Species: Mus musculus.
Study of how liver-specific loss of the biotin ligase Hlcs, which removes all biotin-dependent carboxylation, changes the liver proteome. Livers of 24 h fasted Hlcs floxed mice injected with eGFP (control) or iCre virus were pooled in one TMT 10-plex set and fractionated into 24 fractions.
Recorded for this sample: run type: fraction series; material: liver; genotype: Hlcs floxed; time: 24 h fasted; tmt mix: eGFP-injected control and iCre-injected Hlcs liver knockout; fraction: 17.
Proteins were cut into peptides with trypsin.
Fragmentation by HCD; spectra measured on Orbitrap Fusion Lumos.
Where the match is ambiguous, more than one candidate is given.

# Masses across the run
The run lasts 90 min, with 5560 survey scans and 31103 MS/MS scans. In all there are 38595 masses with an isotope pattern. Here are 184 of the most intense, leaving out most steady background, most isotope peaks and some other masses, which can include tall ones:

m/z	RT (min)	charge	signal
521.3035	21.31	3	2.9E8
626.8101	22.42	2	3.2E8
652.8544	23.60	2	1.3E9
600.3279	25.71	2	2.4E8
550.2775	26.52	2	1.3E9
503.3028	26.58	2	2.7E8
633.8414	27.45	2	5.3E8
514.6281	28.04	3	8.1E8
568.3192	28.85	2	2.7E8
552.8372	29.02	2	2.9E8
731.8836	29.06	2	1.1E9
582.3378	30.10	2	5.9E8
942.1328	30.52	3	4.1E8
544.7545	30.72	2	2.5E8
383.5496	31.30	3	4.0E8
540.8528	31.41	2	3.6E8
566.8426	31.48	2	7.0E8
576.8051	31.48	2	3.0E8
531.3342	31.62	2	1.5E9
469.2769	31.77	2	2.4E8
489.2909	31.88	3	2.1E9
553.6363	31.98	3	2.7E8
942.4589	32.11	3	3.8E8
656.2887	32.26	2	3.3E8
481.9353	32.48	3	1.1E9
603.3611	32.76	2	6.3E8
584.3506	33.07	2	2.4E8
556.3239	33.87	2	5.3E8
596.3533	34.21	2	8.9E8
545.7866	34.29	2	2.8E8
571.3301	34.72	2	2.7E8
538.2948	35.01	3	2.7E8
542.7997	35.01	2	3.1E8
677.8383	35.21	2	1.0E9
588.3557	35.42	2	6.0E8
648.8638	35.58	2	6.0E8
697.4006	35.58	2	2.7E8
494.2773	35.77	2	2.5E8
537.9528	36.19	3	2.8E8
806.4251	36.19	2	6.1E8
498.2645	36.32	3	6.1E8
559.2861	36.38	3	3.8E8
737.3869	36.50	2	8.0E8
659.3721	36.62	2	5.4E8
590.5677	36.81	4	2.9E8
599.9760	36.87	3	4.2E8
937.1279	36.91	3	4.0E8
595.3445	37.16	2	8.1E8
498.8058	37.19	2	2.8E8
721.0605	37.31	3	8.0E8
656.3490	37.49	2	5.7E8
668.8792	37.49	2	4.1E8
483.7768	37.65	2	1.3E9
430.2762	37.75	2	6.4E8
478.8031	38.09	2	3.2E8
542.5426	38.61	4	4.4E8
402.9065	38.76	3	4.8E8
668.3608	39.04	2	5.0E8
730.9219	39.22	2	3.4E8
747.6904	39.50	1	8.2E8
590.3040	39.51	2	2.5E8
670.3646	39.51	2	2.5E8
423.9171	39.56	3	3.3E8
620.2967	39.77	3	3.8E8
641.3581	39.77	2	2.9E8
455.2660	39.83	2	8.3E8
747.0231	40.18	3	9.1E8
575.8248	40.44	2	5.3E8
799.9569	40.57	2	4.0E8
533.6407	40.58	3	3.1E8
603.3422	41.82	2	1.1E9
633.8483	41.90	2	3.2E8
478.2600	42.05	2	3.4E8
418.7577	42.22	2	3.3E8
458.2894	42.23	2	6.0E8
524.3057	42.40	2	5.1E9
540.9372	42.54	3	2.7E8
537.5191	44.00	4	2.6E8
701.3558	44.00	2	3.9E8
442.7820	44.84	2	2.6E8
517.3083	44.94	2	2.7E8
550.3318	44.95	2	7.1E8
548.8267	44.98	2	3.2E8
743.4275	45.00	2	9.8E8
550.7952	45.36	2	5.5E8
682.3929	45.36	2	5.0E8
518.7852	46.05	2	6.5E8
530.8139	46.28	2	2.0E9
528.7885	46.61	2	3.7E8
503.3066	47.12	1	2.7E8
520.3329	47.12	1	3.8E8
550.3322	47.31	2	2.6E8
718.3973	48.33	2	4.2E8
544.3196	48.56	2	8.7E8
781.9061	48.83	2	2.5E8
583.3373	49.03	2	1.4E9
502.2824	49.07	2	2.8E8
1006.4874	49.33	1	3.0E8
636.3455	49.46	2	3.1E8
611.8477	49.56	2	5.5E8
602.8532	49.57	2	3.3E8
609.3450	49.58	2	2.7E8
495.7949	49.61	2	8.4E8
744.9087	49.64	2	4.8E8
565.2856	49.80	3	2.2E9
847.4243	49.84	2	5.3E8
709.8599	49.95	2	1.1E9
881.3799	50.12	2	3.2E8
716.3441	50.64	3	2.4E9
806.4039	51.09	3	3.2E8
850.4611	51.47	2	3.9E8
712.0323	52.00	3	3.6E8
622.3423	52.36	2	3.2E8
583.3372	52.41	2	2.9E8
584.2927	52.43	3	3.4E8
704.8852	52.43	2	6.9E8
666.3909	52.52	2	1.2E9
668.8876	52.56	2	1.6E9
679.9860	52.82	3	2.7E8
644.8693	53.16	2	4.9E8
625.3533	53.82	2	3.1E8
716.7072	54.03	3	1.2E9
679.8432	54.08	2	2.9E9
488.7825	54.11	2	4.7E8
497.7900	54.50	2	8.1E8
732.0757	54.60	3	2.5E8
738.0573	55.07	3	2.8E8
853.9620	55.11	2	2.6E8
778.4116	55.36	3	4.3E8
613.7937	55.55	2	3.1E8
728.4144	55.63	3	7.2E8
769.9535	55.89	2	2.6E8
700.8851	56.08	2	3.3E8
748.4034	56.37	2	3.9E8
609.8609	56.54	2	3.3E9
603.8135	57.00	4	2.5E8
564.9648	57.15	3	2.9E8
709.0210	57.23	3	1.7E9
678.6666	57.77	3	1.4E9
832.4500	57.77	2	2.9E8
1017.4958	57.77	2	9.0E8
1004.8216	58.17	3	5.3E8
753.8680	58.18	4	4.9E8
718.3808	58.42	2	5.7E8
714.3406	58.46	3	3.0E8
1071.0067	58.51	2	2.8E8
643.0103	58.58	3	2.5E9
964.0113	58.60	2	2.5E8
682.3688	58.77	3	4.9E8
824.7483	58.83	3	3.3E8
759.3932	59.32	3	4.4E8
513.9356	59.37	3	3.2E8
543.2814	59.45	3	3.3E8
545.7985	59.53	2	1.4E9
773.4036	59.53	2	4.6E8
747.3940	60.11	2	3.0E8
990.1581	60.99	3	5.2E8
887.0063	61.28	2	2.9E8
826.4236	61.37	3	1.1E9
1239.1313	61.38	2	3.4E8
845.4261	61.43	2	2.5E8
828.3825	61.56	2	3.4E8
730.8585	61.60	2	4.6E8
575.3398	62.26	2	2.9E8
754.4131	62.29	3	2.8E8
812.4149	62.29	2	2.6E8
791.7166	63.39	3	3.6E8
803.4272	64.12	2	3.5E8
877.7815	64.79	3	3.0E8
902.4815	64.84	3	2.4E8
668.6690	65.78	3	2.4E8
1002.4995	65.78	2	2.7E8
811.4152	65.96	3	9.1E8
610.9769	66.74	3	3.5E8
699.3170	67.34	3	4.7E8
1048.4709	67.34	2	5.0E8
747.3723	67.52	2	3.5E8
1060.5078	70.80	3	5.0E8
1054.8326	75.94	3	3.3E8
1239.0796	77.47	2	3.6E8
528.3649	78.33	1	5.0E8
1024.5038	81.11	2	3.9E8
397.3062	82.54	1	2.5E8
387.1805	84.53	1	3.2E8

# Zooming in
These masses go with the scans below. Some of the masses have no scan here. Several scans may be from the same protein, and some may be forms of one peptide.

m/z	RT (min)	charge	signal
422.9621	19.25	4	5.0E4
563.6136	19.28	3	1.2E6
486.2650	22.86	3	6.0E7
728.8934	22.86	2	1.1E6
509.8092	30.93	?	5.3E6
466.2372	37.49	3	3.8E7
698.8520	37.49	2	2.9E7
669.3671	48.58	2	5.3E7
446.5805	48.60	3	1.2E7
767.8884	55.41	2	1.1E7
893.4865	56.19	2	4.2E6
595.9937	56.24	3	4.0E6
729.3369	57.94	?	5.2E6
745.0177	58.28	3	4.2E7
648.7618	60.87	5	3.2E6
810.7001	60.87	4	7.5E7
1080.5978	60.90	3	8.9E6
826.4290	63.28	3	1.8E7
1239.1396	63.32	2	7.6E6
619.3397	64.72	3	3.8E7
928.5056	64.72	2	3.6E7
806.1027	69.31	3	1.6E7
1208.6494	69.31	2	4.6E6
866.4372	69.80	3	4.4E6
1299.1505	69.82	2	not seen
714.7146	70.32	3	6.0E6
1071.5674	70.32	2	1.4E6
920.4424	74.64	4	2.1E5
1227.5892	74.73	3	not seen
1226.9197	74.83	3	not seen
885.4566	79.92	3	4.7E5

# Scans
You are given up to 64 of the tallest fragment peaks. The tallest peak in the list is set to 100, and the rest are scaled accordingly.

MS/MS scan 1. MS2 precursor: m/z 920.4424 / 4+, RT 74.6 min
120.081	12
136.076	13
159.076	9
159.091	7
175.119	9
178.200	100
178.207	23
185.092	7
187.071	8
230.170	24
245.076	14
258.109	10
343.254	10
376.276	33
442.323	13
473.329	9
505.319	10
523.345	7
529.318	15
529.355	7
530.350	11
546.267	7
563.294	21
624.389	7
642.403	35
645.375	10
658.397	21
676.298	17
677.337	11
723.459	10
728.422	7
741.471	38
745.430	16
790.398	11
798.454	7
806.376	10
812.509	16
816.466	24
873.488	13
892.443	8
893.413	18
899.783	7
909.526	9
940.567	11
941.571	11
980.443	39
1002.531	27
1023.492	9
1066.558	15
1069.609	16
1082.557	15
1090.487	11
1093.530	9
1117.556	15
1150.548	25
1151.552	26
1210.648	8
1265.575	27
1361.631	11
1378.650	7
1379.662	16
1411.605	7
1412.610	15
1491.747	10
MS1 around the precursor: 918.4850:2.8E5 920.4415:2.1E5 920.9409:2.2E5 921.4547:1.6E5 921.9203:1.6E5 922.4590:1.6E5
Marked peaks:
- y1 +R, 175.12
- y5, 563.29
- y6 +N, 677.34
- y7 +E, 806.38
- y8 +S, 893.41
- y9 +S, 980.44
- y10 +L, 1093.53
- y11 +G, 1150.55
- y12 +D, 1265.58
- y13 +L, 1378.65
- y14 +L, 1491.75
- b1 +[+229.1629]-L, 343.25
- b2 +V, 442.32
- b3 +S, 529.36
- b4 +E, 658.40
- b5 +S, 745.43
- b6 +A, 816.47
- b7 +G, 873.49
- b8 +E, 1002.53
- b9 +D, 1117.56
- b11 +ED, 1361.63
- y5-NH3, 546.27
- b6-H2O, 798.45
- int(AGE), 258.11
- imm Y, 136.08
- cleaved tag, 230.17
- y11 13C, 1151.55
Possible sequences:
#1 [+229.1629]-LVSESAGEDEDSASNGPAEILLDGLSSENPYGAR | 0.99
From: Tetratricopeptide repeat protein 4 (Ttc4, Q8R3H9)

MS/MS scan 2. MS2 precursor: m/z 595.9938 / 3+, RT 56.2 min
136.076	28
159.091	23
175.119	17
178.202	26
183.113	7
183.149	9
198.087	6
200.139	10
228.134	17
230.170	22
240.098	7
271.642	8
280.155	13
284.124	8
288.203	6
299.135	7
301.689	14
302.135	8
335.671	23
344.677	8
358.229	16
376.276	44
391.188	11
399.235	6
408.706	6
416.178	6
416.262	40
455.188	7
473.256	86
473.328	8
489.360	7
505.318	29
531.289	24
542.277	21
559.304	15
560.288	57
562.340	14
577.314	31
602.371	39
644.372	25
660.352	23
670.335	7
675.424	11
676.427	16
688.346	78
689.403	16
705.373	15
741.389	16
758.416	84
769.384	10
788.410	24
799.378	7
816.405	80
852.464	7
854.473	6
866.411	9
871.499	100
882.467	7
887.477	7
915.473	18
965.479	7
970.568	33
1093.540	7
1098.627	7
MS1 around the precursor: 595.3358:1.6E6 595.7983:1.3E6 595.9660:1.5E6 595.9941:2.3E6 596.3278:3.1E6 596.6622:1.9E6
Marked peaks:
- y1 +R, 175.12
- y2 +L, 288.20
- y3 +Q, 416.26
- y4 +D, 531.29
- y5 +I, 644.37
- y6 +N, 758.42
- y7 +I, 871.50
- y8 +V, 970.57
- y9 +Q, 1098.63
- b2 +[+229.1629]-GA, 358.23
- b3 +D, 473.26
- b4 +S, 560.29
- b5 +Q, 688.35
- b6 +Q, 816.41
- b7 +V, 915.47
- y3-NH3, 399.24
- y6-NH3, 741.39
- y7-NH3, 854.47
- b4-H2O, 542.28
- b5-H2O, 670.34
- b6-NH3, 799.38
- a5, 660.35
- a6, 788.41
- a7, 887.48
- int(QV-CO), 200.14
- int(QV), 228.13
- cleaved tag, 230.17
Possible sequences:
#1 [+229.1629]-GADSQQVINIDQLR | 0.99
From: Glutamyl-tRNA(Gln) amidotransferase subunit B, mitochondrial (Gatb, Q99JT1)

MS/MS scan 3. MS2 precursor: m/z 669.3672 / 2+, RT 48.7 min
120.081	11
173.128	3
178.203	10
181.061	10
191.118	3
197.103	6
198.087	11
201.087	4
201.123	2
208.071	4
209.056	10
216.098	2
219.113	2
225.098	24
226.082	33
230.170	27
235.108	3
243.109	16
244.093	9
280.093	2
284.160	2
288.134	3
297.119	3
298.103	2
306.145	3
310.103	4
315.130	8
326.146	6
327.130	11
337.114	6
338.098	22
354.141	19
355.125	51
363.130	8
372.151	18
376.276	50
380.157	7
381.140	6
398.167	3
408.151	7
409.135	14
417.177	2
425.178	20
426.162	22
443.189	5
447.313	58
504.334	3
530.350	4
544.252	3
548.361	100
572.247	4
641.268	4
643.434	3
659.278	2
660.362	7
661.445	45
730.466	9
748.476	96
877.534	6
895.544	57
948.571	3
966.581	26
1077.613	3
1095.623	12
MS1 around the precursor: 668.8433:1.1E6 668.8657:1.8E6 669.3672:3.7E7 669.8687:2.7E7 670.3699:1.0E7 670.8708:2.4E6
Marked peaks:
- y1 +K[+229.1629], 376.28
- y2 +A, 447.31
- y3 +T, 548.36
- y4 +L, 661.45
- y5 +S, 748.48
- y6 +F, 895.54
- y7 +A, 966.58
- y8 +E, 1095.62
- b2 +QN, 243.11
- b3 +E, 372.15
- b4 +A, 443.19
- y3-H2O, 530.35
- y4-H2O, 643.43
- y5-H2O, 730.47
- y6-H2O, 877.53
- y7-H2O, 948.57
- y8-H2O, 1077.61
- b2-H2O, 225.10
- b2-NH3, 226.08
- b3-H2O, 354.14
- b3-NH3, 355.13
- b4-H2O, 425.18
- b4-NH3, 426.16
- b5-H2O, 572.25
- b6-H2O, 659.28
- precursor-H2O²⁺, 660.36
- int(SL-CO), 173.13
- int(AF-CO), 191.12
- int(EA), 201.09
- int(SL), 201.12
- int(NE-CO), 216.10
- int(AF), 219.11
- int(FS), 235.11
- int(NE), 244.09
- int(AFS-H2O), 288.13
- int(NEA-H2O), 297.12
- int(AFS), 306.15
- int(NEA), 315.13
- imm F, 120.08
- cleaved tag, 230.17
Possible sequences:
#1 QNEAFSLTAK[+229.1629] | 0.99
From: Complement C3 (C3, P01027)

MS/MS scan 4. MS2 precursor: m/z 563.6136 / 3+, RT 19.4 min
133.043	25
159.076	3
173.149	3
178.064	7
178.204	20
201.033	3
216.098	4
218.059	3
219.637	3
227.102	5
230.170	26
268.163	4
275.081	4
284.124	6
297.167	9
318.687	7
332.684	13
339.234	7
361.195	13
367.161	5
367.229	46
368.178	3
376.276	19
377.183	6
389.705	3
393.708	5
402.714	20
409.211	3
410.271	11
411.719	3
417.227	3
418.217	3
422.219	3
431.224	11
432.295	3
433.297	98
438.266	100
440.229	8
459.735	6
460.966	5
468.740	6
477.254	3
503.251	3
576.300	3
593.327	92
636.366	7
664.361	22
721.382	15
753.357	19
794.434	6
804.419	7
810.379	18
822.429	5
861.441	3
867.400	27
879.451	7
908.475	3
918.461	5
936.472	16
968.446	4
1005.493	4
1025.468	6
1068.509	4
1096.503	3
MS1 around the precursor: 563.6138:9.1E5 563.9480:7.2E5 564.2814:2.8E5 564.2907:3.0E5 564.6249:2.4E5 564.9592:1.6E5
Marked peaks:
- y1 +K[+229.1629], 376.28
- y2 +G, 433.30
- y3 +C[+57.0215], 593.33
- y3²⁺, 297.17
- y4 +C[+57.0215], 753.36
- y4²⁺, 377.18
- y5 +G, 810.38
- y6 +G, 867.40
- y7 +T, 968.45
- y8 +G, 1025.47
- b1 +[+229.1629]-H, 367.23
- b2 +A, 438.27
- b2²⁺, 219.64
- b3²⁺ +P, 268.16
- b4 +E, 664.36
- b4²⁺, 332.68
- b5 +G, 721.38
- b5²⁺, 361.20
- b6 +T, 822.43
- b6²⁺, 411.72
- b7 +G, 879.45
- b7²⁺, 440.23
- b8 +G, 936.47
- b8²⁺, 468.74
- b9 +C[+57.0215], 1096.50
- y3-NH3, 576.30
- b6-H2O, 804.42
- b6-H2O²⁺, 402.71
- b7-H2O, 861.44
- b7-H2O²⁺, 431.22
- b8-H2O, 918.46
- b8-H2O²⁺, 459.74
- a1, 339.23
- a2, 410.27
- a4, 636.37
- a6, 794.43
- a8, 908.48
- a9, 1068.51
- int(GT), 159.08
- int(GTG), 216.10
- int(GC[+57.0215]), 218.06
- int(PE), 227.10
- int(GGC[+57.0215]), 275.08
- int(PEG), 284.12
- imm C(cam), 133.04
- cleaved tag, 230.17
Possible sequences:
#1 [+229.1629]-HAPEGTGGC[+57.0215]C[+57.0215]GK[+229.1629] | 0.99
From: Arsenite methyltransferase (As3mt, Q91WU5)

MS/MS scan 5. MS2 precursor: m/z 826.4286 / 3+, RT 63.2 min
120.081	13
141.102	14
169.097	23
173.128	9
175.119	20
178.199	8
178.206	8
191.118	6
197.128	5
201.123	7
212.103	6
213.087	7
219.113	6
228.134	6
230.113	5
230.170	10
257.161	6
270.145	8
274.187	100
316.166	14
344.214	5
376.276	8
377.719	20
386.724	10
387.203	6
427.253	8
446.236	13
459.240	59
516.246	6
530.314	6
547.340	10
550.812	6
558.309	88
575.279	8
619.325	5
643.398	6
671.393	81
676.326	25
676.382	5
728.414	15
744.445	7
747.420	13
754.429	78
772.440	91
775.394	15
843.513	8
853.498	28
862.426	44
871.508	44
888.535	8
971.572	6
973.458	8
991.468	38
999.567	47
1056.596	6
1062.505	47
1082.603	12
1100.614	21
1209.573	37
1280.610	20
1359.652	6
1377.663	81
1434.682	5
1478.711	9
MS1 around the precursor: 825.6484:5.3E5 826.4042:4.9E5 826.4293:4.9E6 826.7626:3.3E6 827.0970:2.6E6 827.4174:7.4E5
Marked peaks:
- y1 +R, 175.12
- y2 +V, 274.19
- y4 +GD, 446.24
- y5 +E, 575.28
- y6 +T, 676.33
- y7 +V, 775.39
- y8 +S, 862.43
- y9 +E, 991.47
- y10 +A, 1062.51
- y11 +F, 1209.57
- y12 +A, 1280.61
- y13 +P, 1377.66
- y14 +T, 1478.71
- b1 +[+229.1629]-N, 344.21
- b2 +D, 459.24
- b3 +V, 558.31
- b4 +I, 671.39
- b5 +T, 772.44
- b6 +V, 871.51
- b7 +Q, 999.57
- b8 +T, 1100.61
- y2-NH3, 257.16
- y9-H2O, 973.46
- y13-H2O, 1359.65
- b5-H2O, 754.43
- b6-H2O, 853.50
- b8-H2O, 1082.60
- a3, 530.31
- a4, 643.40
- a5, 744.45
- a6, 843.51
- a7, 971.57
- int(PA-CO), 141.10
- int(PA), 169.10
- int(TV-CO), 173.13
- int(AF-CO), 191.12
- int(TV), 201.12
- int(QT-H2O), 212.10
- int(AF), 219.11
- int(VQ), 228.13
- int(QT), 230.11
- int(TPA), 270.15
- int(PAF), 316.17
- int(PAFA), 387.20
- int(PAFAE), 516.25
- imm F, 120.08
- cleaved tag, 230.17
Possible sequences:
#1 [+229.1629]-NDVITVQTPAFAESVTEGDVR | 0.99
From: Dihydrolipoyllysine-residue succinyltransferase component of 2-oxoglutarate dehydrogenase complex, mitochondrial (Dlst, Q9D2G2)

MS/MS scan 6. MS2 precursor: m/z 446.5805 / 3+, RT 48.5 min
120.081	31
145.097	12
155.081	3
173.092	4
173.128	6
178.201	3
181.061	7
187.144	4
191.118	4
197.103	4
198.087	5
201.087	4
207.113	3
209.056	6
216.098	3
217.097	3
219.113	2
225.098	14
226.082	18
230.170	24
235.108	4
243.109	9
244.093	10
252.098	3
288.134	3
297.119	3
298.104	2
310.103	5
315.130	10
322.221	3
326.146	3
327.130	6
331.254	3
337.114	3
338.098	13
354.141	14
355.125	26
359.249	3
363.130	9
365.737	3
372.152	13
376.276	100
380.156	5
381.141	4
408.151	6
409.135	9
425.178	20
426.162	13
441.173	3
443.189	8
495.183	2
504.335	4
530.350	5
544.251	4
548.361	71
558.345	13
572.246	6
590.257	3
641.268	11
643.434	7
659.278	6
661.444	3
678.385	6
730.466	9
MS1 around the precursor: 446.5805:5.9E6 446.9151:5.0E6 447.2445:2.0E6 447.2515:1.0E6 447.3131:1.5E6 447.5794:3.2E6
Same neutral mass as scan 3, in a different charge state and at about the same time. The peaks in common include scan 3's b2, b3, b4, y1, y3 and y4.
Marked peaks:
- y1 +K[+229.1629], 376.28
- y3 +TA, 548.36
- y4 +L, 661.44
- b2 +QN, 243.11
- b3 +E, 372.15
- b4 +A, 443.19
- b5 +F, 590.26
- y1-NH3, 359.25
- y3-H2O, 530.35
- y4-H2O, 643.43
- y4-H2O²⁺, 322.22
- y5-H2O, 730.47
- y5-H2O²⁺, 365.74
- b2-H2O, 225.10
- b2-NH3, 226.08
- b3-H2O, 354.14
- b3-NH3, 355.13
- b4-H2O, 425.18
- b4-NH3, 426.16
- b5-H2O, 572.25
- b6-H2O, 659.28
- int(TA-CO), 145.10
- int(TA-H2O), 155.08
- int(TA), 173.09
- int(AF-CO), 191.12
- int(EA), 201.09
- int(FS-CO), 207.11
- int(NE-CO), 216.10
- int(FS-H2O), 217.10
- int(AF), 219.11
- int(FS), 235.11
- int(NE), 244.09
- int(NEA-H2O), 297.12
- int(NEA), 315.13
- imm F, 120.08
- cleaved tag, 230.17
Possible sequences:
#1 QNEAFSLTAK[+229.1629] | 0.99
From: Complement C3 (C3, P01027)

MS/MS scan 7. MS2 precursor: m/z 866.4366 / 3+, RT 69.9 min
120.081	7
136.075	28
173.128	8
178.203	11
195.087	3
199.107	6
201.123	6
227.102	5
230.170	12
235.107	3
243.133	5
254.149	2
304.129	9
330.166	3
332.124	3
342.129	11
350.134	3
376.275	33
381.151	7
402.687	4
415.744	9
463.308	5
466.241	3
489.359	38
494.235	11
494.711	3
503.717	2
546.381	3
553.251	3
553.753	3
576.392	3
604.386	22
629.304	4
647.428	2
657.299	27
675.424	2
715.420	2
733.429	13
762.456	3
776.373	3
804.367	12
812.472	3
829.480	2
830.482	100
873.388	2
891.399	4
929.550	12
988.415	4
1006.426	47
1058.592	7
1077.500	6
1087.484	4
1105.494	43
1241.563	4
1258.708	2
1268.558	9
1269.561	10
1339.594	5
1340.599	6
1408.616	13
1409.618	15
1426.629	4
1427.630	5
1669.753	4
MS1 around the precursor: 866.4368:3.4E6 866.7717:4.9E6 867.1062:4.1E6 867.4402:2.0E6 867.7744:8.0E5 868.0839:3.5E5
Marked peaks:
- y1 +K[+229.1629], 376.28
- y2 +I, 489.36
- y3 +D, 604.39
- y4 +E, 733.43
- y5 +P, 830.48
- y5²⁺, 415.74
- y6 +V, 929.55
- y7 +E, 1058.59
- y9 +SL, 1258.71
- b2 +HG, 195.09
- b4 +GE, 381.15
- b5 +L, 494.24
- b6 +Y, 657.30
- b7 +F, 804.37
- b7²⁺, 402.69
- b8 +S, 891.40
- b9 +D, 1006.43
- b9²⁺, 503.72
- b10 +V, 1105.49
- b10²⁺, 553.25
- b11 +Y, 1268.56
- b12 +A, 1339.59
- b13 +S, 1426.63
- y4-H2O, 715.42
- y5-H2O, 812.47
- b8-H2O, 873.39
- b9-H2O, 988.42
- b9-H2O²⁺, 494.71
- b10-H2O, 1087.48
- b13-H2O, 1408.62
- a5, 466.24
- a6, 629.30
- a7, 776.37
- a10, 1077.50
- int(SL-CO), 173.13
- int(PE-CO), 199.11
- int(SL), 201.12
- int(PE), 227.10
- int(FS), 235.11
- int(EL), 243.13
- int(SLE), 330.17
- int(FSD-H2O), 332.12
- int(PED), 342.13
- int(FSD), 350.13
- imm F, 120.08
- imm Y, 136.08
- cleaved tag, 230.17
- b10²⁺ 13C, 553.75
- b11 13C, 1269.56
- b12 13C, 1340.60
- b13-H2O 13C, 1409.62
- b13 13C, 1427.63
Possible sequences:
#1 HGGELYFSDVYASLEVPEDIK[+229.1629] | 0.99
From: Arsenite methyltransferase (As3mt, Q91WU5)

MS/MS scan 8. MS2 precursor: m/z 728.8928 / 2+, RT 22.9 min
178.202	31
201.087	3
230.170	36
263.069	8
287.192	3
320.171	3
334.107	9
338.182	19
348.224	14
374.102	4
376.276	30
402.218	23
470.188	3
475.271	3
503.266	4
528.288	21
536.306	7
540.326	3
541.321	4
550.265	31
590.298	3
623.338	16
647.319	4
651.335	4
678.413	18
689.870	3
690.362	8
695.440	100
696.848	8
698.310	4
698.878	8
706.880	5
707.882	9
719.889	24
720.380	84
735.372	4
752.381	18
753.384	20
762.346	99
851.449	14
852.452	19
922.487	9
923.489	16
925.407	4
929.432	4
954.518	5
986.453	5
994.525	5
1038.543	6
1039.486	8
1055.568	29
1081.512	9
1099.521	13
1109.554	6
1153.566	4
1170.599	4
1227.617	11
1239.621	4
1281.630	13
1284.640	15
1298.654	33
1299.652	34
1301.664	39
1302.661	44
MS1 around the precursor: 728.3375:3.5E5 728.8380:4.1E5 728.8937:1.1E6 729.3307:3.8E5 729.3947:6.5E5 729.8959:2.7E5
Marked peaks:
- y1 +K[+229.1629], 376.28
- y3 +YR, 695.44
- y6 +SGD, 954.52
- y7 +T, 1055.57
- y7²⁺, 528.29
- y8 +D, 1170.60
- b1 +[+229.1629]-G, 287.19
- b2 +D, 402.22
- b3 +T, 503.27
- b4 +S, 590.30
- b5 +G, 647.32
- b6 +D, 762.35
- b7 +Y, 925.41
- b8 +R, 1081.51
- y3-NH3, 678.41
- y7-NH3, 1038.54
- y8-NH3, 1153.57
- a3, 475.27
- precursor-H2O²⁺, 719.89
- precursor-NH3²⁺, 720.38
- int(YR), 320.17
- cleaved tag, 230.17
Possible sequences:
#1 [+229.1629]-GDTSGDYRK[+229.1629] | 0.99
From: Annexin A4 (Anxa4, P97429) (or a close relative)

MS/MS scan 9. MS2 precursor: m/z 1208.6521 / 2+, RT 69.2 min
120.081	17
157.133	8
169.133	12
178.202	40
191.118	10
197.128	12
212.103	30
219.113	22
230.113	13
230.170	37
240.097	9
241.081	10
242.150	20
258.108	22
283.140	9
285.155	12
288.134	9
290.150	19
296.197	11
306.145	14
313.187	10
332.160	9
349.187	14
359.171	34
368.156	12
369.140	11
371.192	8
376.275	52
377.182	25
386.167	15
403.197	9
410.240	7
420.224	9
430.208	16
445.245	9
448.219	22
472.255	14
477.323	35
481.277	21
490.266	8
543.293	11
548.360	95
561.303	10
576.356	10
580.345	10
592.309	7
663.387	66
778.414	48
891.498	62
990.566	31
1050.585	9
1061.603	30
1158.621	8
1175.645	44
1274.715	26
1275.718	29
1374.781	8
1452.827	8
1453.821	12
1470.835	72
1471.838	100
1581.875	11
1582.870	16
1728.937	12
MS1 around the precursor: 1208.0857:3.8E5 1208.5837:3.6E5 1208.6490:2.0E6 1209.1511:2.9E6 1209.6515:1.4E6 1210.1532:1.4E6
Marked peaks:
- y1 +K[+229.1629], 376.28
- y2 +T, 477.32
- y3 +A, 548.36
- y4 +D, 663.39
- y5 +D, 778.41
- y6 +I, 891.50
- y7 +V, 990.57
- y8 +A, 1061.60
- y9 +N, 1175.65
- y10 +V, 1274.72
- y12 +PV, 1470.84
- b3 +ASA, 230.11
- b4 +F, 377.18
- b5 +A, 448.22
- b6 +L, 561.30
- y9-NH3, 1158.62
- y12-H2O, 1452.83
- y12-NH3, 1453.82
- y13-NH3, 1581.88
- b3-H2O, 212.10
- b4-H2O, 359.17
- b5-H2O, 430.21
- b6-H2O, 543.29
- a4, 349.19
- a5, 420.22
- int(PV-CO), 169.13
- int(AF-CO), 191.12
- int(PV), 197.13
- int(AF), 219.11
- int(QE-H2O), 240.10
- int(LQ), 242.15
- int(QE), 258.11
- int(VNA), 285.16
- int(SAF-H2O), 288.13
- int(AFA), 290.15
- int(PVV), 296.20
- int(SAF), 306.15
- int(ALQ), 313.19
- int(QEQ-H2O), 368.16
- int(LQE), 371.19
- int(QEQ), 386.17
- int(PVVN), 410.24
- int(PVVNA), 481.28
- int(PVVNAV), 580.35
- imm F, 120.08
- cleaved tag, 230.17
- y10 13C, 1275.72
- y12 13C, 1471.84
- y13-NH3 13C, 1582.87
Possible sequences:
#1 ASAFALQEQPVVNAVIDDATK[+229.1629] | 0.99
From: Dihydrolipoyllysine-residue succinyltransferase component of 2-oxoglutarate dehydrogenase complex, mitochondrial (Dlst, Q9D2G2)

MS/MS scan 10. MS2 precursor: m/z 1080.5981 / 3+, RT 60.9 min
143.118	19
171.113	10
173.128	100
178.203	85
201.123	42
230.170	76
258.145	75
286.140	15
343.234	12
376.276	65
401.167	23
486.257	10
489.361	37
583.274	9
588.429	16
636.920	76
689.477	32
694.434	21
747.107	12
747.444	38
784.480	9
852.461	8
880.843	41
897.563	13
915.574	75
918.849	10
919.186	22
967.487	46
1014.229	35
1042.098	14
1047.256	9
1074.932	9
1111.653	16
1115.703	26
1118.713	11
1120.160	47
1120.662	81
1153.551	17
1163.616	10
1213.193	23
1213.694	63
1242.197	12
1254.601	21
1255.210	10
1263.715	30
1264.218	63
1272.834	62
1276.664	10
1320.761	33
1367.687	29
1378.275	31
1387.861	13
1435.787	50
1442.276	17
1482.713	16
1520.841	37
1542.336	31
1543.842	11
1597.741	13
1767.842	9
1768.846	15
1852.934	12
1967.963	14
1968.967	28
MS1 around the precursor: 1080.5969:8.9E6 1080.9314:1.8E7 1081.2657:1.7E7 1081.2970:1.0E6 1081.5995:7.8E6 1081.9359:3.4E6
Marked peaks:
- y1 +K[+229.1629], 376.28
- y2 +I, 489.36
- y3 +V, 588.43
- y4 +T, 689.48
- y6 +PE, 915.57
- y7 +K[+229.1629], 1272.83
- y7²⁺, 636.92
- y8 +D, 1387.86
- y8²⁺, 694.43
- y15²⁺, 1120.16
- y17²⁺ +GE, 1213.19
- y18²⁺ +T, 1263.72
- b2 +TV, 201.12
- b3 +G, 258.15
- b5 +ID, 486.26
- b17, 1852.93
- b18 +D, 1967.96
- y6-H2O, 897.56
- y15-NH3²⁺, 1111.65
- y18-NH3²⁺, 1255.21
- b6-H2O, 583.27
- a2, 173.13
- precursor-NH3³⁺, 1074.93
- int(GI-CO), 143.12
- int(GI), 171.11
- int(GID), 286.14
- int(GIDD), 401.17
- cleaved tag, 230.17
- y15²⁺ 13C, 1120.66
- y17²⁺ 13C, 1213.69
- y18²⁺ 13C, 1264.22
- b18 13C, 1968.97
Possible sequences:
#1 TVGIDDLTGEPLIQREDDK[+229.1629]PETVIK[+229.1629] | 0.99
From: GTP:AMP phosphotransferase AK3, mitochondrial (Ak3, Q9WTP7)

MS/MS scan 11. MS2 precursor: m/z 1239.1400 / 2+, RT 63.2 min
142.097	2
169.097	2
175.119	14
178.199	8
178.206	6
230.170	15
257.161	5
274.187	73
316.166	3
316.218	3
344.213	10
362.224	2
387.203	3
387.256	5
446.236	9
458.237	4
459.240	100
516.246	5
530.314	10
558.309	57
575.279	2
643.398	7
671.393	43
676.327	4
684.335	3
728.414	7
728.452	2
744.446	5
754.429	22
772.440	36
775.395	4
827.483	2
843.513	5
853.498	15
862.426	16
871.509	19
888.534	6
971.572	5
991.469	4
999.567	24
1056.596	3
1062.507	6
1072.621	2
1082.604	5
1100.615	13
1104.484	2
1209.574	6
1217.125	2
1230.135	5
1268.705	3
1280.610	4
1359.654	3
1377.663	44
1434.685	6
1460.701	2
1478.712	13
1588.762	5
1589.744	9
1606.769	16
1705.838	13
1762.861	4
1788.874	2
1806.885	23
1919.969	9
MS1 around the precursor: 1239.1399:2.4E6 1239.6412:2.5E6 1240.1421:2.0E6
Same neutral mass as scan 5, at another charge and at about the same time. The peaks in common include scan 5's y7, y8, y9, y10, y11, y12, y13 and y14.
Marked peaks:
- y1 +R, 175.12
- y2 +V, 274.19
- y4 +GD, 446.24
- y5 +E, 575.28
- y6 +T, 676.33
- y7 +V, 775.40
- y8 +S, 862.43
- y9 +E, 991.47
- y10 +A, 1062.51
- y11 +F, 1209.57
- y12 +A, 1280.61
- y13 +P, 1377.66
- y14 +T, 1478.71
- y15 +Q, 1606.77
- y16 +V, 1705.84
- y17 +T, 1806.89
- y18 +I, 1919.97
- b1 +[+229.1629]-N, 344.21
- b2 +D, 459.24
- b3 +V, 558.31
- b4 +I, 671.39
- b5 +T, 772.44
- b6 +V, 871.51
- b7 +Q, 999.57
- b8 +T, 1100.62
- b10 +PA, 1268.71
- y2-NH3, 257.16
- y13-H2O, 1359.65
- y14-H2O, 1460.70
- y15-H2O, 1588.76
- y15-NH3, 1589.74
- y17-H2O, 1788.87
- b5-H2O, 754.43
- b6-H2O, 853.50
- b8-H2O, 1082.60
- a1, 316.22
- a3, 530.31
- a4, 643.40
- a5, 744.45
- a6, 843.51
- a7, 971.57
- a8, 1072.62
- precursor-H2O²⁺, 1230.14
- int(PA), 169.10
- int(PAF), 316.17
- int(PAFA), 387.20
- int(PAFAE), 516.25
- cleaved tag, 230.17
Possible sequences:
#1 [+229.1629]-NDVITVQTPAFAESVTEGDVR | 0.99
From: Dihydrolipoyllysine-residue succinyltransferase component of 2-oxoglutarate dehydrogenase complex, mitochondrial (Dlst, Q9D2G2)

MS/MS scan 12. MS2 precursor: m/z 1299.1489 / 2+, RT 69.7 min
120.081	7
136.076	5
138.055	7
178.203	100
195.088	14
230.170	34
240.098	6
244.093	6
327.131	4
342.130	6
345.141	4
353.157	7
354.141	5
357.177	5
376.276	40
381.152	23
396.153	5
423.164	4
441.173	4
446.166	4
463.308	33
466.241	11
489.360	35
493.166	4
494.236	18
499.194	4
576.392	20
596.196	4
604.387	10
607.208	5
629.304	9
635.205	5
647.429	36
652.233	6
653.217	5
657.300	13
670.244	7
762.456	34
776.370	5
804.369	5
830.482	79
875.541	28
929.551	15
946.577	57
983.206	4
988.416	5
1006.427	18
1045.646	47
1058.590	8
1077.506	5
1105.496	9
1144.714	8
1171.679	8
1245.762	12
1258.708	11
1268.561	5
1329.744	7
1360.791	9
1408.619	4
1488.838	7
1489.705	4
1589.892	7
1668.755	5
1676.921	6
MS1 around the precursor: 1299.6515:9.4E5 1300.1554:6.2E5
The same neutral mass as scan 7, at another charge and at about the same time. The peaks in common include that scan's b11, y1, y2, y3, y5, y6, y7 and y9.
Marked peaks:
- y1 +K[+229.1629], 376.28
- y2 +I, 489.36
- y3 +D, 604.39
- y5 +PE, 830.48
- y6 +V, 929.55
- y7 +E, 1058.59
- y8 +L, 1171.68
- y9 +S, 1258.71
- y10 +A, 1329.74
- b2 +HG, 195.09
- b4 +GE, 381.15
- b5 +L, 494.24
- b6 +Y, 657.30
- b7 +F, 804.37
- b9 +SD, 1006.43
- b10 +V, 1105.50
- b11 +Y, 1268.56
- b15, 1668.76
- b9-H2O, 988.42
- b13-H2O, 1408.62
- a4, 353.16
- a5, 466.24
- a6, 629.30
- a7, 776.37
- a10, 1077.51
- int(GGE), 244.09
- int(PED), 342.13
- int(GGEL), 357.18
- imm F, 120.08
- imm Y, 136.08
- cleaved tag, 230.17
Possible sequences:
#1 HGGELYFSDVYASLEVPEDIK[+229.1629] | 0.99
From: Arsenite methyltransferase (As3mt, Q91WU5)

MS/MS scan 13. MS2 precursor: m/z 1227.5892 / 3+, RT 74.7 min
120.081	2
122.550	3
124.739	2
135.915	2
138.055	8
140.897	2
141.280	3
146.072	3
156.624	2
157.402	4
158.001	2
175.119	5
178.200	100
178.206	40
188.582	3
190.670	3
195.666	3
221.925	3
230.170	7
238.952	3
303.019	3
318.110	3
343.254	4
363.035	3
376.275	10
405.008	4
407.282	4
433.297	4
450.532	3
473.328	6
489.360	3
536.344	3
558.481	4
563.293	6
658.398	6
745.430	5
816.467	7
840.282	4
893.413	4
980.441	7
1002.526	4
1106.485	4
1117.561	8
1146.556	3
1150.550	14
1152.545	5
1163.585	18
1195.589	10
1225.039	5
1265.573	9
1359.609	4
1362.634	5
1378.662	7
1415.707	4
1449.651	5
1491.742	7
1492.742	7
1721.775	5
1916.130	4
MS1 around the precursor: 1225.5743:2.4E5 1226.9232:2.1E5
Marked peaks:
- y1 +R, 175.12
- y5, 563.29
- y8 +SEN, 893.41
- y9 +S, 980.44
- y11 +GL, 1150.55
- y12 +D, 1265.57
- y13 +L, 1378.66
- y14 +L, 1491.74
- b1 +[+229.1629]-L, 343.25
- b4 +VSE, 658.40
- b5 +S, 745.43
- b6 +A, 816.47
- b8 +GE, 1002.53
- b9 +D, 1117.56
- cleaved tag, 230.17
- y14 13C, 1492.74
Possible sequences:
#1 [+229.1629]-LVSESAGEDEDSASNGPAEILLDGLSSENPYGAR isolated at M+2 | 0.85
From: Tetratricopeptide repeat protein 4 (Ttc4, Q8R3H9)

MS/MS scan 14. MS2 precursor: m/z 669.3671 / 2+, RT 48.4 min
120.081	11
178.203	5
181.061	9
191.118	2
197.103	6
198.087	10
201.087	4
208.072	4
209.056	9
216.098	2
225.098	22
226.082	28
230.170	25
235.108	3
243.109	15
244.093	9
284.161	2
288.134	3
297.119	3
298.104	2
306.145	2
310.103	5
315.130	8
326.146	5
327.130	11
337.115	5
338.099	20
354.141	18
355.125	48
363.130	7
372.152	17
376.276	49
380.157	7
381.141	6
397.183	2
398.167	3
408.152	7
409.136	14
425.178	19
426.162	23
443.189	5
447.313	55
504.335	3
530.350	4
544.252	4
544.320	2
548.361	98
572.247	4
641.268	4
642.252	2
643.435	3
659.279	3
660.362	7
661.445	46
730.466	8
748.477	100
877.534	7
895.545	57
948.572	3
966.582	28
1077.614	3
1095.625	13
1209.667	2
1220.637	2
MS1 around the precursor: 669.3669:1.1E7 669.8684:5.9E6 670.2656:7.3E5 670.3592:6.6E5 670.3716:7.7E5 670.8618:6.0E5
Same neutral mass as scan 6, at another charge and at about the same time. Recurring here: that scan's b2, b3, b4, y1, y3 and y4.
Marked peaks:
- y1 +K[+229.1629], 376.28
- y2 +A, 447.31
- y3 +T, 548.36
- y4 +L, 661.45
- y5 +S, 748.48
- y6 +F, 895.55
- y7 +A, 966.58
- y8 +E, 1095.63
- y9 +N, 1209.67
- b2 +QN, 243.11
- b3 +E, 372.15
- b4 +A, 443.19
- y3-H2O, 530.35
- y4-H2O, 643.44
- y5-H2O, 730.47
- y6-H2O, 877.53
- y7-H2O, 948.57
- y8-H2O, 1077.61
- b2-H2O, 225.10
- b2-NH3, 226.08
- b3-H2O, 354.14
- b3-NH3, 355.13
- b4-H2O, 425.18
- b4-NH3, 426.16
- b5-H2O, 572.25
- b6-H2O, 659.28
- precursor-H2O²⁺, 660.36
- int(EA), 201.09
- int(NE-CO), 216.10
- int(FS), 235.11
- int(NE), 244.09
- int(AFS-H2O), 288.13
- int(NEA-H2O), 297.12
- int(AFS), 306.15
- int(NEA), 315.13
- imm F, 120.08
- cleaved tag, 230.17
Possible sequences:
#1 QNEAFSLTAK[+229.1629] | 0.99
From: Complement C3 (C3, P01027)

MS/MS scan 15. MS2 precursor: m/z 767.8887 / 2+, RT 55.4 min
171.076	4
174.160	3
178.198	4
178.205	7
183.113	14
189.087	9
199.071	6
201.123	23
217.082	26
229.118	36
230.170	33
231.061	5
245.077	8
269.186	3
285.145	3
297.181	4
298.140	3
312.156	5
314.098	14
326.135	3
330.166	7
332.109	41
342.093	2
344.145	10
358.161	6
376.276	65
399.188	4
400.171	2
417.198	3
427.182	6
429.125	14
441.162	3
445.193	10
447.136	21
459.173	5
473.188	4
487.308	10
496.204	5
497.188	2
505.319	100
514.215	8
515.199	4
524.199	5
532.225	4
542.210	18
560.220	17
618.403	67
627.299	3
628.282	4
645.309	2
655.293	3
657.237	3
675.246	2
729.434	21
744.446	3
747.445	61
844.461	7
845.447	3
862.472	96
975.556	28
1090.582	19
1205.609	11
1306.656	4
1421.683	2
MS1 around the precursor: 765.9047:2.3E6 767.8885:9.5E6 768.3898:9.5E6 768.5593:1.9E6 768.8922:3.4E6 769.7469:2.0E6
Marked peaks:
- y1 +K[+229.1629], 376.28
- y2 +E, 505.32
- y3 +I, 618.40
- y4 +E, 747.45
- y5 +D, 862.47
- y6 +L, 975.56
- y7 +D, 1090.58
- y8 +D, 1205.61
- y9 +T, 1306.66
- y10 +D, 1421.68
- b2 +LD, 229.12
- b3 +T, 330.17
- b4 +D, 445.19
- b5 +D, 560.22
- y2-H2O, 487.31
- y4-H2O, 729.43
- y5-H2O, 844.46
- y5-NH3, 845.45
- b3-H2O, 312.16
- b4-H2O, 427.18
- b5-H2O, 542.21
- b6-H2O, 655.29
- a2, 201.12
- a4, 417.20
- a5, 532.23
- int(DT-CO), 189.09
- int(DT-H2O), 199.07
- int(DT), 217.08
- int(DD), 231.06
- int(DE), 245.08
- int(DTD-H2O), 314.10
- int(DTD), 332.11
- int(DDL), 344.15
- int(LDE), 358.16
- int(DTDD), 447.14
- int(DDLD), 459.17
- int(DLDE), 473.19
- cleaved tag, 230.17
Possible sequences:
#1 LDTDDLDEIEK[+229.1629] | 0.99
From: RNA helicase (Ddx19b, Q8R3C7)

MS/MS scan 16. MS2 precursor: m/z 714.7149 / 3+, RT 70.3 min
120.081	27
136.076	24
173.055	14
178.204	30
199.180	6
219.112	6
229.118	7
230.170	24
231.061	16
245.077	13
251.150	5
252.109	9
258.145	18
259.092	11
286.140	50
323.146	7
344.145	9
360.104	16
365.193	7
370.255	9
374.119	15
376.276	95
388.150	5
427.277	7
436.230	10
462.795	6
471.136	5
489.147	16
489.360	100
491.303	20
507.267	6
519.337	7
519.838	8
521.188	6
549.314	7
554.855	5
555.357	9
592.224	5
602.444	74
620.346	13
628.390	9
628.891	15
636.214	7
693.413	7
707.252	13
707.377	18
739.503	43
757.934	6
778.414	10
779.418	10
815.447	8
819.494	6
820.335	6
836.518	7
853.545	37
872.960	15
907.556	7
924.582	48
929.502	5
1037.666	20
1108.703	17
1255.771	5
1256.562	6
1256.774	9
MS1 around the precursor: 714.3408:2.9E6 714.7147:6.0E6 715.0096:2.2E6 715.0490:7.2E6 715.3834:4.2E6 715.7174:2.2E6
Marked peaks:
- y1 +K[+229.1629], 376.28
- y2 +I, 489.36
- y3 +L, 602.44
- y4 +H, 739.50
- y4²⁺, 370.26
- y5 +N, 853.55
- y5²⁺, 427.28
- y6 +A, 924.58
- y6²⁺, 462.80
- y7 +L, 1037.67
- y7²⁺, 519.34
- y8 +A, 1108.70
- y8²⁺, 554.86
- y9 +F, 1255.77
- y9²⁺, 628.39
- b2 +DG, 173.06
- b3 +L, 286.14
- y5-NH3, 836.52
- y6-NH3, 907.56
- a3, 258.15
- int(FA), 219.11
- int(LD), 229.12
- int(DD), 231.06
- int(DE), 245.08
- int(HL), 251.15
- int(NH), 252.11
- int(EE), 259.09
- int(ANH), 323.15
- int(LDD), 344.15
- int(DDE), 360.10
- int(NHL), 365.19
- int(DEE), 374.12
- int(LANH), 436.23
- int(DDEE), 489.15
- int(DEEF), 521.19
- imm F, 120.08
- cleaved tag, 230.17
- y7²⁺ 13C, 519.84
Possible sequences:
#1 DGLLDDEEFALANHLIK[+229.1629] | 0.99
From: EH domain-containing protein 1 (Ehd1, Q9WVK4)

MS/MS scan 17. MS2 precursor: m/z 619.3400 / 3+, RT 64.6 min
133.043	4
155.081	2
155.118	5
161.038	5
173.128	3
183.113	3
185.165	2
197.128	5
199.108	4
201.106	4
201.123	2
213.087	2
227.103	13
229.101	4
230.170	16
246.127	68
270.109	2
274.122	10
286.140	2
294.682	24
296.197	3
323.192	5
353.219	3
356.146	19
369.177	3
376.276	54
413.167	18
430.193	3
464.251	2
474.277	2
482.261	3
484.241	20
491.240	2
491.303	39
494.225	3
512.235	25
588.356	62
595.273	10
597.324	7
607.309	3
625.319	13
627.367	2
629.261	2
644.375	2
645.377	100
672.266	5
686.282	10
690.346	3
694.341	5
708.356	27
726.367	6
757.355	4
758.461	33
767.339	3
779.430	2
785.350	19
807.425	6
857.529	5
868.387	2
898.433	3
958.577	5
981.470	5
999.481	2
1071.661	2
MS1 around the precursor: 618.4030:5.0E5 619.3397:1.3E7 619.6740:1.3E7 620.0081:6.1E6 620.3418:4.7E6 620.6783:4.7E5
Marked peaks:
- y1 +K[+229.1629], 376.28
- y2 +D, 491.30
- y3 +P, 588.36
- y3²⁺, 294.68
- y4 +G, 645.38
- y4²⁺, 323.19
- y5 +L, 758.46
- y6 +V, 857.53
- y7 +T, 958.58
- y8 +L, 1071.66
- b2 +C[+57.0215]I, 274.12
- b5 +PEE, 629.26
- b6 +G, 686.28
- b7 +V, 785.35
- b8 +L, 898.43
- b9 +T, 999.48
- y2-NH3, 474.28
- y4-H2O, 627.37
- b7-H2O, 767.34
- b9-H2O, 981.47
- a1, 133.04
- a2, 246.13
- a7, 757.36
- int(GP), 155.08
- int(TV-CO), 173.13
- int(TV-H2O), 183.11
- int(PE-CO), 199.11
- int(TV), 201.12
- int(PD), 213.09
- int(PE), 227.10
- int(GPD), 270.11
- int(EGV), 286.14
- int(PEE), 356.15
- int(PEEG), 413.17
- int(PEEGV), 512.24
- int(PEEGVL), 625.32
- cleaved tag, 230.17
Possible sequences:
#1 C[+57.0215]IPEEGVLTVLGPDK[+229.1629] | 0.99
From: Kynurenine 3-monooxygenase (Kmo, Q91WN4)

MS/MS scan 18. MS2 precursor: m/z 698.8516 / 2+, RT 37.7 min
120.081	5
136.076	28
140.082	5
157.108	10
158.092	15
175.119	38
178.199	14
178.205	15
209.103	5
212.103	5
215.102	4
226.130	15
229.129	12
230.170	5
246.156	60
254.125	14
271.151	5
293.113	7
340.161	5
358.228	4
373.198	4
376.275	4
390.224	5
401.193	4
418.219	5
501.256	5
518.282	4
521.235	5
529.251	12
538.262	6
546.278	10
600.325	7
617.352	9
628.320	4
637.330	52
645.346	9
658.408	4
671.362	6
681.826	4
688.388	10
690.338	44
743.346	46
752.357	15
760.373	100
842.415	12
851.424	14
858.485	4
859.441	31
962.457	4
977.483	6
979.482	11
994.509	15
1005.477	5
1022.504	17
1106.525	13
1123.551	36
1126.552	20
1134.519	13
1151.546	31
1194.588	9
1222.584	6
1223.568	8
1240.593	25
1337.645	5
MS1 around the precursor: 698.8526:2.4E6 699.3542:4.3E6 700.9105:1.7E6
Marked peaks:
- y1 +R, 175.12
- y2 +A, 246.16
- y4 +YE, 538.26
- y5 +V, 637.33
- y6 +D, 752.36
- y7 +V, 851.42
- y8 +Q, 979.48
- y9 +F, 1126.55
- y10 +N, 1240.59
- b2 +RN, 271.15
- b3 +F, 418.22
- b4 +Q, 546.28
- b5 +V, 645.35
- b6 +D, 760.37
- b7 +V, 859.44
- b8 +Y, 1022.50
- b9 +E, 1151.55
- b10 +A, 1222.58
- y1-H2O, 157.11
- y1-NH3, 158.09
- y2-NH3, 229.13
- y4-NH3, 521.24
- y8-NH3, 962.46
- y10-NH3, 1223.57
- b2-NH3, 254.13
- b3-NH3, 401.19
- b4-NH3, 529.25
- b5-NH3, 628.32
- b6-NH3, 743.35
- b7-NH3, 842.42
- b8-NH3, 1005.48
- b9-NH3, 1134.52
- a3, 390.22
- a4, 518.28
- a5, 617.35
- a8, 994.51
- a9, 1123.55
- a10, 1194.59
- precursor-NH3²⁺, 690.34
- int(VD), 215.10
- int(YE), 293.11
- imm F, 120.08
- imm Y, 136.08
Possible sequences:
#1 RNFQVDVYEAR | 0.99
From: Kynurenine 3-monooxygenase (Kmo, Q91WN4)

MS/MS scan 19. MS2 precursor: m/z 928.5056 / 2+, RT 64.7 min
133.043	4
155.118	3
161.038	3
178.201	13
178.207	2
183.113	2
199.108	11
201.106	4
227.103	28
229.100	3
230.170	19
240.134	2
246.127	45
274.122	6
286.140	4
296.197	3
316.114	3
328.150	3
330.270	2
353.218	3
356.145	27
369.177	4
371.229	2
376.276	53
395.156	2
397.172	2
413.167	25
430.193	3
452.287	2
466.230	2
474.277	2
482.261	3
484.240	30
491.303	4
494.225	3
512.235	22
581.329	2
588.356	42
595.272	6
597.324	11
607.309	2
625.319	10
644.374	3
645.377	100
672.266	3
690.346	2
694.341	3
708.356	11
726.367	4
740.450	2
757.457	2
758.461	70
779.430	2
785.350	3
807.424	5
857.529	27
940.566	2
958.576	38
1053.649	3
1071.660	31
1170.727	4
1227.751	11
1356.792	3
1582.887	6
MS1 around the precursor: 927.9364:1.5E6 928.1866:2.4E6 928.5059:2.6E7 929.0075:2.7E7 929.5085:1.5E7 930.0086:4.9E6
The same neutral mass as scan 17, at another charge and at about the same time. Recurring here: that scan's y1, y2, y3, y4, y5, y6, y7 and y8.
Marked peaks:
- y1 +K[+229.1629], 376.28
- y2 +D, 491.30
- y3 +P, 588.36
- y4 +G, 645.38
- y5 +L, 758.46
- y6 +V, 857.53
- y7 +T, 958.58
- y8 +L, 1071.66
- y9 +V, 1170.73
- y10 +G, 1227.75
- y11 +E, 1356.79
- y13 +PE, 1582.89
- b2 +C[+57.0215]I, 274.12
- b7, 785.35
- y2-NH3, 474.28
- y5-H2O, 740.45
- y7-H2O, 940.57
- y8-H2O, 1053.65
- a1, 133.04
- a2, 246.13
- int(PE-CO), 199.11
- int(PE), 227.10
- int(EGV), 286.14
- int(EEG), 316.11
- int(PEE), 356.15
- int(GVLT), 371.23
- int(PEEG), 413.17
- int(PEEGV), 512.24
- int(PEEGVL), 625.32
- cleaved tag, 230.17
Possible sequences:
#1 C[+57.0215]IPEEGVLTVLGPDK[+229.1629] | 0.99
From: Kynurenine 3-monooxygenase (Kmo, Q91WN4)

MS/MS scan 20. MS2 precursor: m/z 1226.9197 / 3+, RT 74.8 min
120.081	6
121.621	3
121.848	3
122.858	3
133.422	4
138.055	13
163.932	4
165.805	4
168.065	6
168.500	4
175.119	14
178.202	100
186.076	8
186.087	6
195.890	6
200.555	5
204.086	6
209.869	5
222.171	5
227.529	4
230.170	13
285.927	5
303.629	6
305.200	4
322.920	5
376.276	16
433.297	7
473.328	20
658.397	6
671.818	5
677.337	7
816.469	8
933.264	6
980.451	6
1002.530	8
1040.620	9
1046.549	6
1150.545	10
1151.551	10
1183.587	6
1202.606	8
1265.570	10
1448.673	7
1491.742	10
Same neutral mass as scan 1, in a different charge state and at about the same time. The peaks in common include that scan's b6, b8, y1, y6, y9, y11, y12 and y14.
Marked peaks:
- y1 +R, 175.12
- y6, 677.34
- y9 +SSE, 980.45
- y11 +GL, 1150.55
- y12 +D, 1265.57
- y14 +LL, 1491.74
- b4, 658.40
- b6 +SA, 816.47
- b8 +GE, 1002.53
- b12, 1448.67
- cleaved tag, 230.17
- y11 13C, 1151.55
Possible sequences:
#1 [+229.1629]-LVSESAGEDEDSASNGPAEILLDGLSSENPYGAR | 0.90
From: Tetratricopeptide repeat protein 4 (Ttc4, Q8R3H9)

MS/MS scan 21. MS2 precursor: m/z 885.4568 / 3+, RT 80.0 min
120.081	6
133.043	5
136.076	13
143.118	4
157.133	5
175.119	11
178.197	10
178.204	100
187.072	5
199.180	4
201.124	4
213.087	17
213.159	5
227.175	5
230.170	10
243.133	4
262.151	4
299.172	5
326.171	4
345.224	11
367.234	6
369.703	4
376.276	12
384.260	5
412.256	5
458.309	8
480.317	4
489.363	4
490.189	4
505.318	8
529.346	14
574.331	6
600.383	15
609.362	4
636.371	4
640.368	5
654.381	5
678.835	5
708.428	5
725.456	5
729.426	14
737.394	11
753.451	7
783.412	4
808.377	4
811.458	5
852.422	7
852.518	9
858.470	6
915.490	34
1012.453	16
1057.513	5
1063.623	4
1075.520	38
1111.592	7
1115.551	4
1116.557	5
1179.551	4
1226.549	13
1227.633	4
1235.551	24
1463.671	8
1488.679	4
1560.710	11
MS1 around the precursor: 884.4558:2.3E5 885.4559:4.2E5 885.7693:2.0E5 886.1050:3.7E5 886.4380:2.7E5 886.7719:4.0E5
Marked peaks:
- y1 +R, 175.12
- y3 +AV, 345.22
- y4 +L, 458.31
- y5 +A, 529.35
- y6 +A, 600.38
- y7 +E, 729.43
- y8 +E, 858.47
- y9 +G, 915.49
- y10 +C[+57.0215], 1075.52
- y11 +C[+57.0215], 1235.55
- y13 +DL, 1463.67
- y14 +P, 1560.71
- b4, 299.17
- b5 +L, 412.26
- b7 +LE, 654.38
- b8 +V, 753.45
- b9 +V, 852.52
- y10-H2O, 1057.51
- b7-H2O, 636.37
- a5, 384.26
- a8, 725.46
- int(PDL), 326.17
- imm C(cam), 133.04
Possible sequences:
#1 AGIGLLEVVLEPDLC[+57.0215]C[+57.0215]GEEAALAVR | 0.99
From: Glutamyl-tRNA(Gln) amidotransferase subunit B, mitochondrial (Gatb, Q99JT1)

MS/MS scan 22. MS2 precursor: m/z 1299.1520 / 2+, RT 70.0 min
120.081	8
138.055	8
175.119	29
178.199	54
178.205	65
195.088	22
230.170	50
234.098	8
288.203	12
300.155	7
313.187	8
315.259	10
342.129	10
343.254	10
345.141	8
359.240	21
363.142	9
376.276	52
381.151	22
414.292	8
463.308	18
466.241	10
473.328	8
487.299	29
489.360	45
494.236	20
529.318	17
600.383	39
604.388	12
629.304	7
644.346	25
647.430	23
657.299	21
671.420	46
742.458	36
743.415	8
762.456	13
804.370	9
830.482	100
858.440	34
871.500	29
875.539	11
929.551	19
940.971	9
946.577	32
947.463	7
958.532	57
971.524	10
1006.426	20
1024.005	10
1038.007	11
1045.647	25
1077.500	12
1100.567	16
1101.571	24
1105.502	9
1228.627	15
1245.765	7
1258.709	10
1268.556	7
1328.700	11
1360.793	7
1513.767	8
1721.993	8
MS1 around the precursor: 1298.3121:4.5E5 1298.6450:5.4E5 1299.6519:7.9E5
The same neutral mass as scan 7, in a different charge state and at about the same time. Recurring here: that scan's b10, b11, y1, y2, y3, y5, y6 and y9.
Marked peaks:
- y1 +K[+229.1629], 376.28
- y2 +I, 489.36
- y3 +D, 604.39
- y5 +PE, 830.48
- y6 +V, 929.55
- y9 +SLE, 1258.71
- b2 +HG, 195.09
- b4 +GE, 381.15
- b5 +L, 494.24
- b6 +Y, 657.30
- b7 +F, 804.37
- b9 +SD, 1006.43
- b10 +V, 1105.50
- b11 +Y, 1268.56
- y17-NH3²⁺, 1100.57
- b3-H2O, 234.10
- b4-H2O, 363.14
- a5, 466.24
- a6, 629.30
- a10, 1077.50
- int(GEL), 300.16
- int(PED), 342.13
- imm F, 120.08
- cleaved tag, 230.17
Possible sequences:
#1 HGGELYFSDVYASLEVPEDIK[+229.1629] | 0.99
From: Arsenite methyltransferase (As3mt, Q91WU5)

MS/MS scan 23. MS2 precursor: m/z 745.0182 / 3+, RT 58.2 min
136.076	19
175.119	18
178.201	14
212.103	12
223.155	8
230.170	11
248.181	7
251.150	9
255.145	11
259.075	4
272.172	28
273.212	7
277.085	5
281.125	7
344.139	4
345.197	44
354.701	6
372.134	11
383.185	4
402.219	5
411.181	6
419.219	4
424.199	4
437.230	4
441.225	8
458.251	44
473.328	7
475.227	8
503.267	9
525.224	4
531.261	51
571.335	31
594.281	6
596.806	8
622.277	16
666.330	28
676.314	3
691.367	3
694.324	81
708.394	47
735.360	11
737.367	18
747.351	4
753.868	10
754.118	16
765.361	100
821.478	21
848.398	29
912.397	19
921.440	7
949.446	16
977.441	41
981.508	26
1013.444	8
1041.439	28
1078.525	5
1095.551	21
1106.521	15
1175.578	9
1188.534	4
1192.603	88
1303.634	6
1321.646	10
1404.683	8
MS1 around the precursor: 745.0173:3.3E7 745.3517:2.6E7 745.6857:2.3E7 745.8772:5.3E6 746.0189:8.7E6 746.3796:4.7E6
Marked peaks:
- y1 +R, 175.12
- y2 +P, 272.17
- y3 +W, 458.25
- y4 +I, 571.34
- y5 +H, 708.39
- y5²⁺, 354.70
- y6 +L, 821.48
- y7 +C[+57.0215], 981.51
- y8 +N, 1095.55
- y9 +P, 1192.60
- y9²⁺, 596.81
- y10 +E, 1321.65
- b1 +[+229.1629]-N[+0.9840], 345.20
- b2 +G, 402.22
- b3 +E, 531.26
- b4 +Y, 694.32
- b5 +A, 765.36
- b6 +M[+15.9949], 912.40
- b7 +E, 1041.44
- y2-NH3, 255.15
- y3-NH3, 441.23
- y5-NH3, 691.37
- y8-NH3, 1078.53
- y9-NH3, 1175.58
- y10-H2O, 1303.63
- y11-CH4SO, 1404.68
- b4-H2O, 676.31
- b5-H2O, 747.35
- b6-CH4SO, 848.40
- b7-CH4SO, 977.44
- b9-CH4SO, 1188.53
- a3, 503.27
- a4, 666.33
- a5, 737.37
- a7, 1013.44
- int(PN), 212.10
- int(LH-CO), 223.16
- int(LH), 251.15
- int(M[+15.9949]E-H2O), 259.08
- int(M[+15.9949]E), 277.09
- int(PNC[+57.0215]), 372.13
- int(C[+57.0215]LH), 411.18
- int(HIW), 437.23
- int(NC[+57.0215]LH), 525.22
- int(PNC[+57.0215]LH), 622.28
- int(PNC[+57.0215]LHI), 735.36
- imm Y, 136.08
- cleaved tag, 230.17
Possible sequences:
#1 [+229.1629]-N[+0.9840]GEYAM[+15.9949]EPNC[+57.0215]LHIWPR | 0.99
From: Kynurenine 3-monooxygenase (Kmo, Q91WN4)

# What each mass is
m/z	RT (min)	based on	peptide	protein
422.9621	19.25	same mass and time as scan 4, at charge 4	[+229.1629]-HAPEGTGGC[+57.0215]C[+57.0215]GK[+229.1629]	As3mt
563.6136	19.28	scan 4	[+229.1629]-HAPEGTGGC[+57.0215]C[+57.0215]GK[+229.1629]	As3mt
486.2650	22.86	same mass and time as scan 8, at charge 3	[+229.1629]-GDTSGDYRK[+229.1629]	Anxa4 (or a close relative)
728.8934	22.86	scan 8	[+229.1629]-GDTSGDYRK[+229.1629]	Anxa4 (or a close relative)
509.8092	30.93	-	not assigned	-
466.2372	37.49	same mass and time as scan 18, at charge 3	RNFQVDVYEAR	Kmo
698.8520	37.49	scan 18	RNFQVDVYEAR	Kmo
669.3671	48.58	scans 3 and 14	QNEAFSLTAK[+229.1629]	C3
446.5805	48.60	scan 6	QNEAFSLTAK[+229.1629]	C3
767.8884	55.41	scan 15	LDTDDLDEIEK[+229.1629]	Ddx19b
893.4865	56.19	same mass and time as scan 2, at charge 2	[+229.1629]-GADSQQVINIDQLR	Gatb
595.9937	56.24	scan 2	[+229.1629]-GADSQQVINIDQLR	Gatb
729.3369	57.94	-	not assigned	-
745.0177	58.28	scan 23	[+229.1629]-N[+0.9840]GEYAM[+15.9949]EPNC[+57.0215]LHIWPR	Kmo
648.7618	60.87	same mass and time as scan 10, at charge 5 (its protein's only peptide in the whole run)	TVGIDDLTGEPLIQREDDK[+229.1629]PETVIK[+229.1629]	Ak3 (rests on one peptide)
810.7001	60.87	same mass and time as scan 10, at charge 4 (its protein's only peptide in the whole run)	TVGIDDLTGEPLIQREDDK[+229.1629]PETVIK[+229.1629]	Ak3 (rests on one peptide)
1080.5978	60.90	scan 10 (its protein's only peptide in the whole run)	TVGIDDLTGEPLIQREDDK[+229.1629]PETVIK[+229.1629]	Ak3 (rests on one peptide)
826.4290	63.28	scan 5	[+229.1629]-NDVITVQTPAFAESVTEGDVR	Dlst
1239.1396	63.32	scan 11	[+229.1629]-NDVITVQTPAFAESVTEGDVR	Dlst
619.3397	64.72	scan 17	C[+57.0215]IPEEGVLTVLGPDK[+229.1629]	Kmo
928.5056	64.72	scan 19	C[+57.0215]IPEEGVLTVLGPDK[+229.1629]	Kmo
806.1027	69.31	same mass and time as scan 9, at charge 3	ASAFALQEQPVVNAVIDDATK[+229.1629]	Dlst
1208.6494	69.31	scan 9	ASAFALQEQPVVNAVIDDATK[+229.1629]	Dlst
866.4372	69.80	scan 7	HGGELYFSDVYASLEVPEDIK[+229.1629]	As3mt
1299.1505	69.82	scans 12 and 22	HGGELYFSDVYASLEVPEDIK[+229.1629]	As3mt
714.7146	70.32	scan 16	DGLLDDEEFALANHLIK[+229.1629]	Ehd1
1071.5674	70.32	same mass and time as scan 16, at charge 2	DGLLDDEEFALANHLIK[+229.1629]	Ehd1
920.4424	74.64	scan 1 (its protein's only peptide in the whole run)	[+229.1629]-LVSESAGEDEDSASNGPAEILLDGLSSENPYGAR	Ttc4 (rests on one peptide)
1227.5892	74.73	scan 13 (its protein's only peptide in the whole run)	[+229.1629]-LVSESAGEDEDSASNGPAEILLDGLSSENPYGAR isolated at M+2	Ttc4 (rests on one peptide)
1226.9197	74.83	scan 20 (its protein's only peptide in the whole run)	[+229.1629]-LVSESAGEDEDSASNGPAEILLDGLSSENPYGAR	Ttc4 (rests on one peptide)
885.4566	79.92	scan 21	AGIGLLEVVLEPDLC[+57.0215]C[+57.0215]GEEAALAVR	Gatb

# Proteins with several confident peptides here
- Scans 2 and 21: 2 peptides of Glutamyl-tRNA(Gln) amidotransferase subunit B, mitochondrial (Gatb, Q99JT1). These scans cover residues 213-237 and 357-370 of its 557 residues.
- Scans 4, 7, 12 and 22: 2 peptides of Arsenite methyltransferase (As3mt, Q91WU5). These scans cover residues 178-198 and 361-372 of its 376 residues.
- Scans 5, 9 and 11: 2 peptides of Dihydrolipoyllysine-residue succinyltransferase component of 2-oxoglutarate dehydrogenase complex, mitochondrial (Dlst, Q9D2G2). These scans cover residues 69-89 and 288-308 of its 454 residues.
- Scans 17, 18, 19 and 23: 3 peptides of Kynurenine 3-monooxygenase (Kmo, Q91WN4). These scans cover residues 30-40, 139-153 and 203-218 of its 479 residues.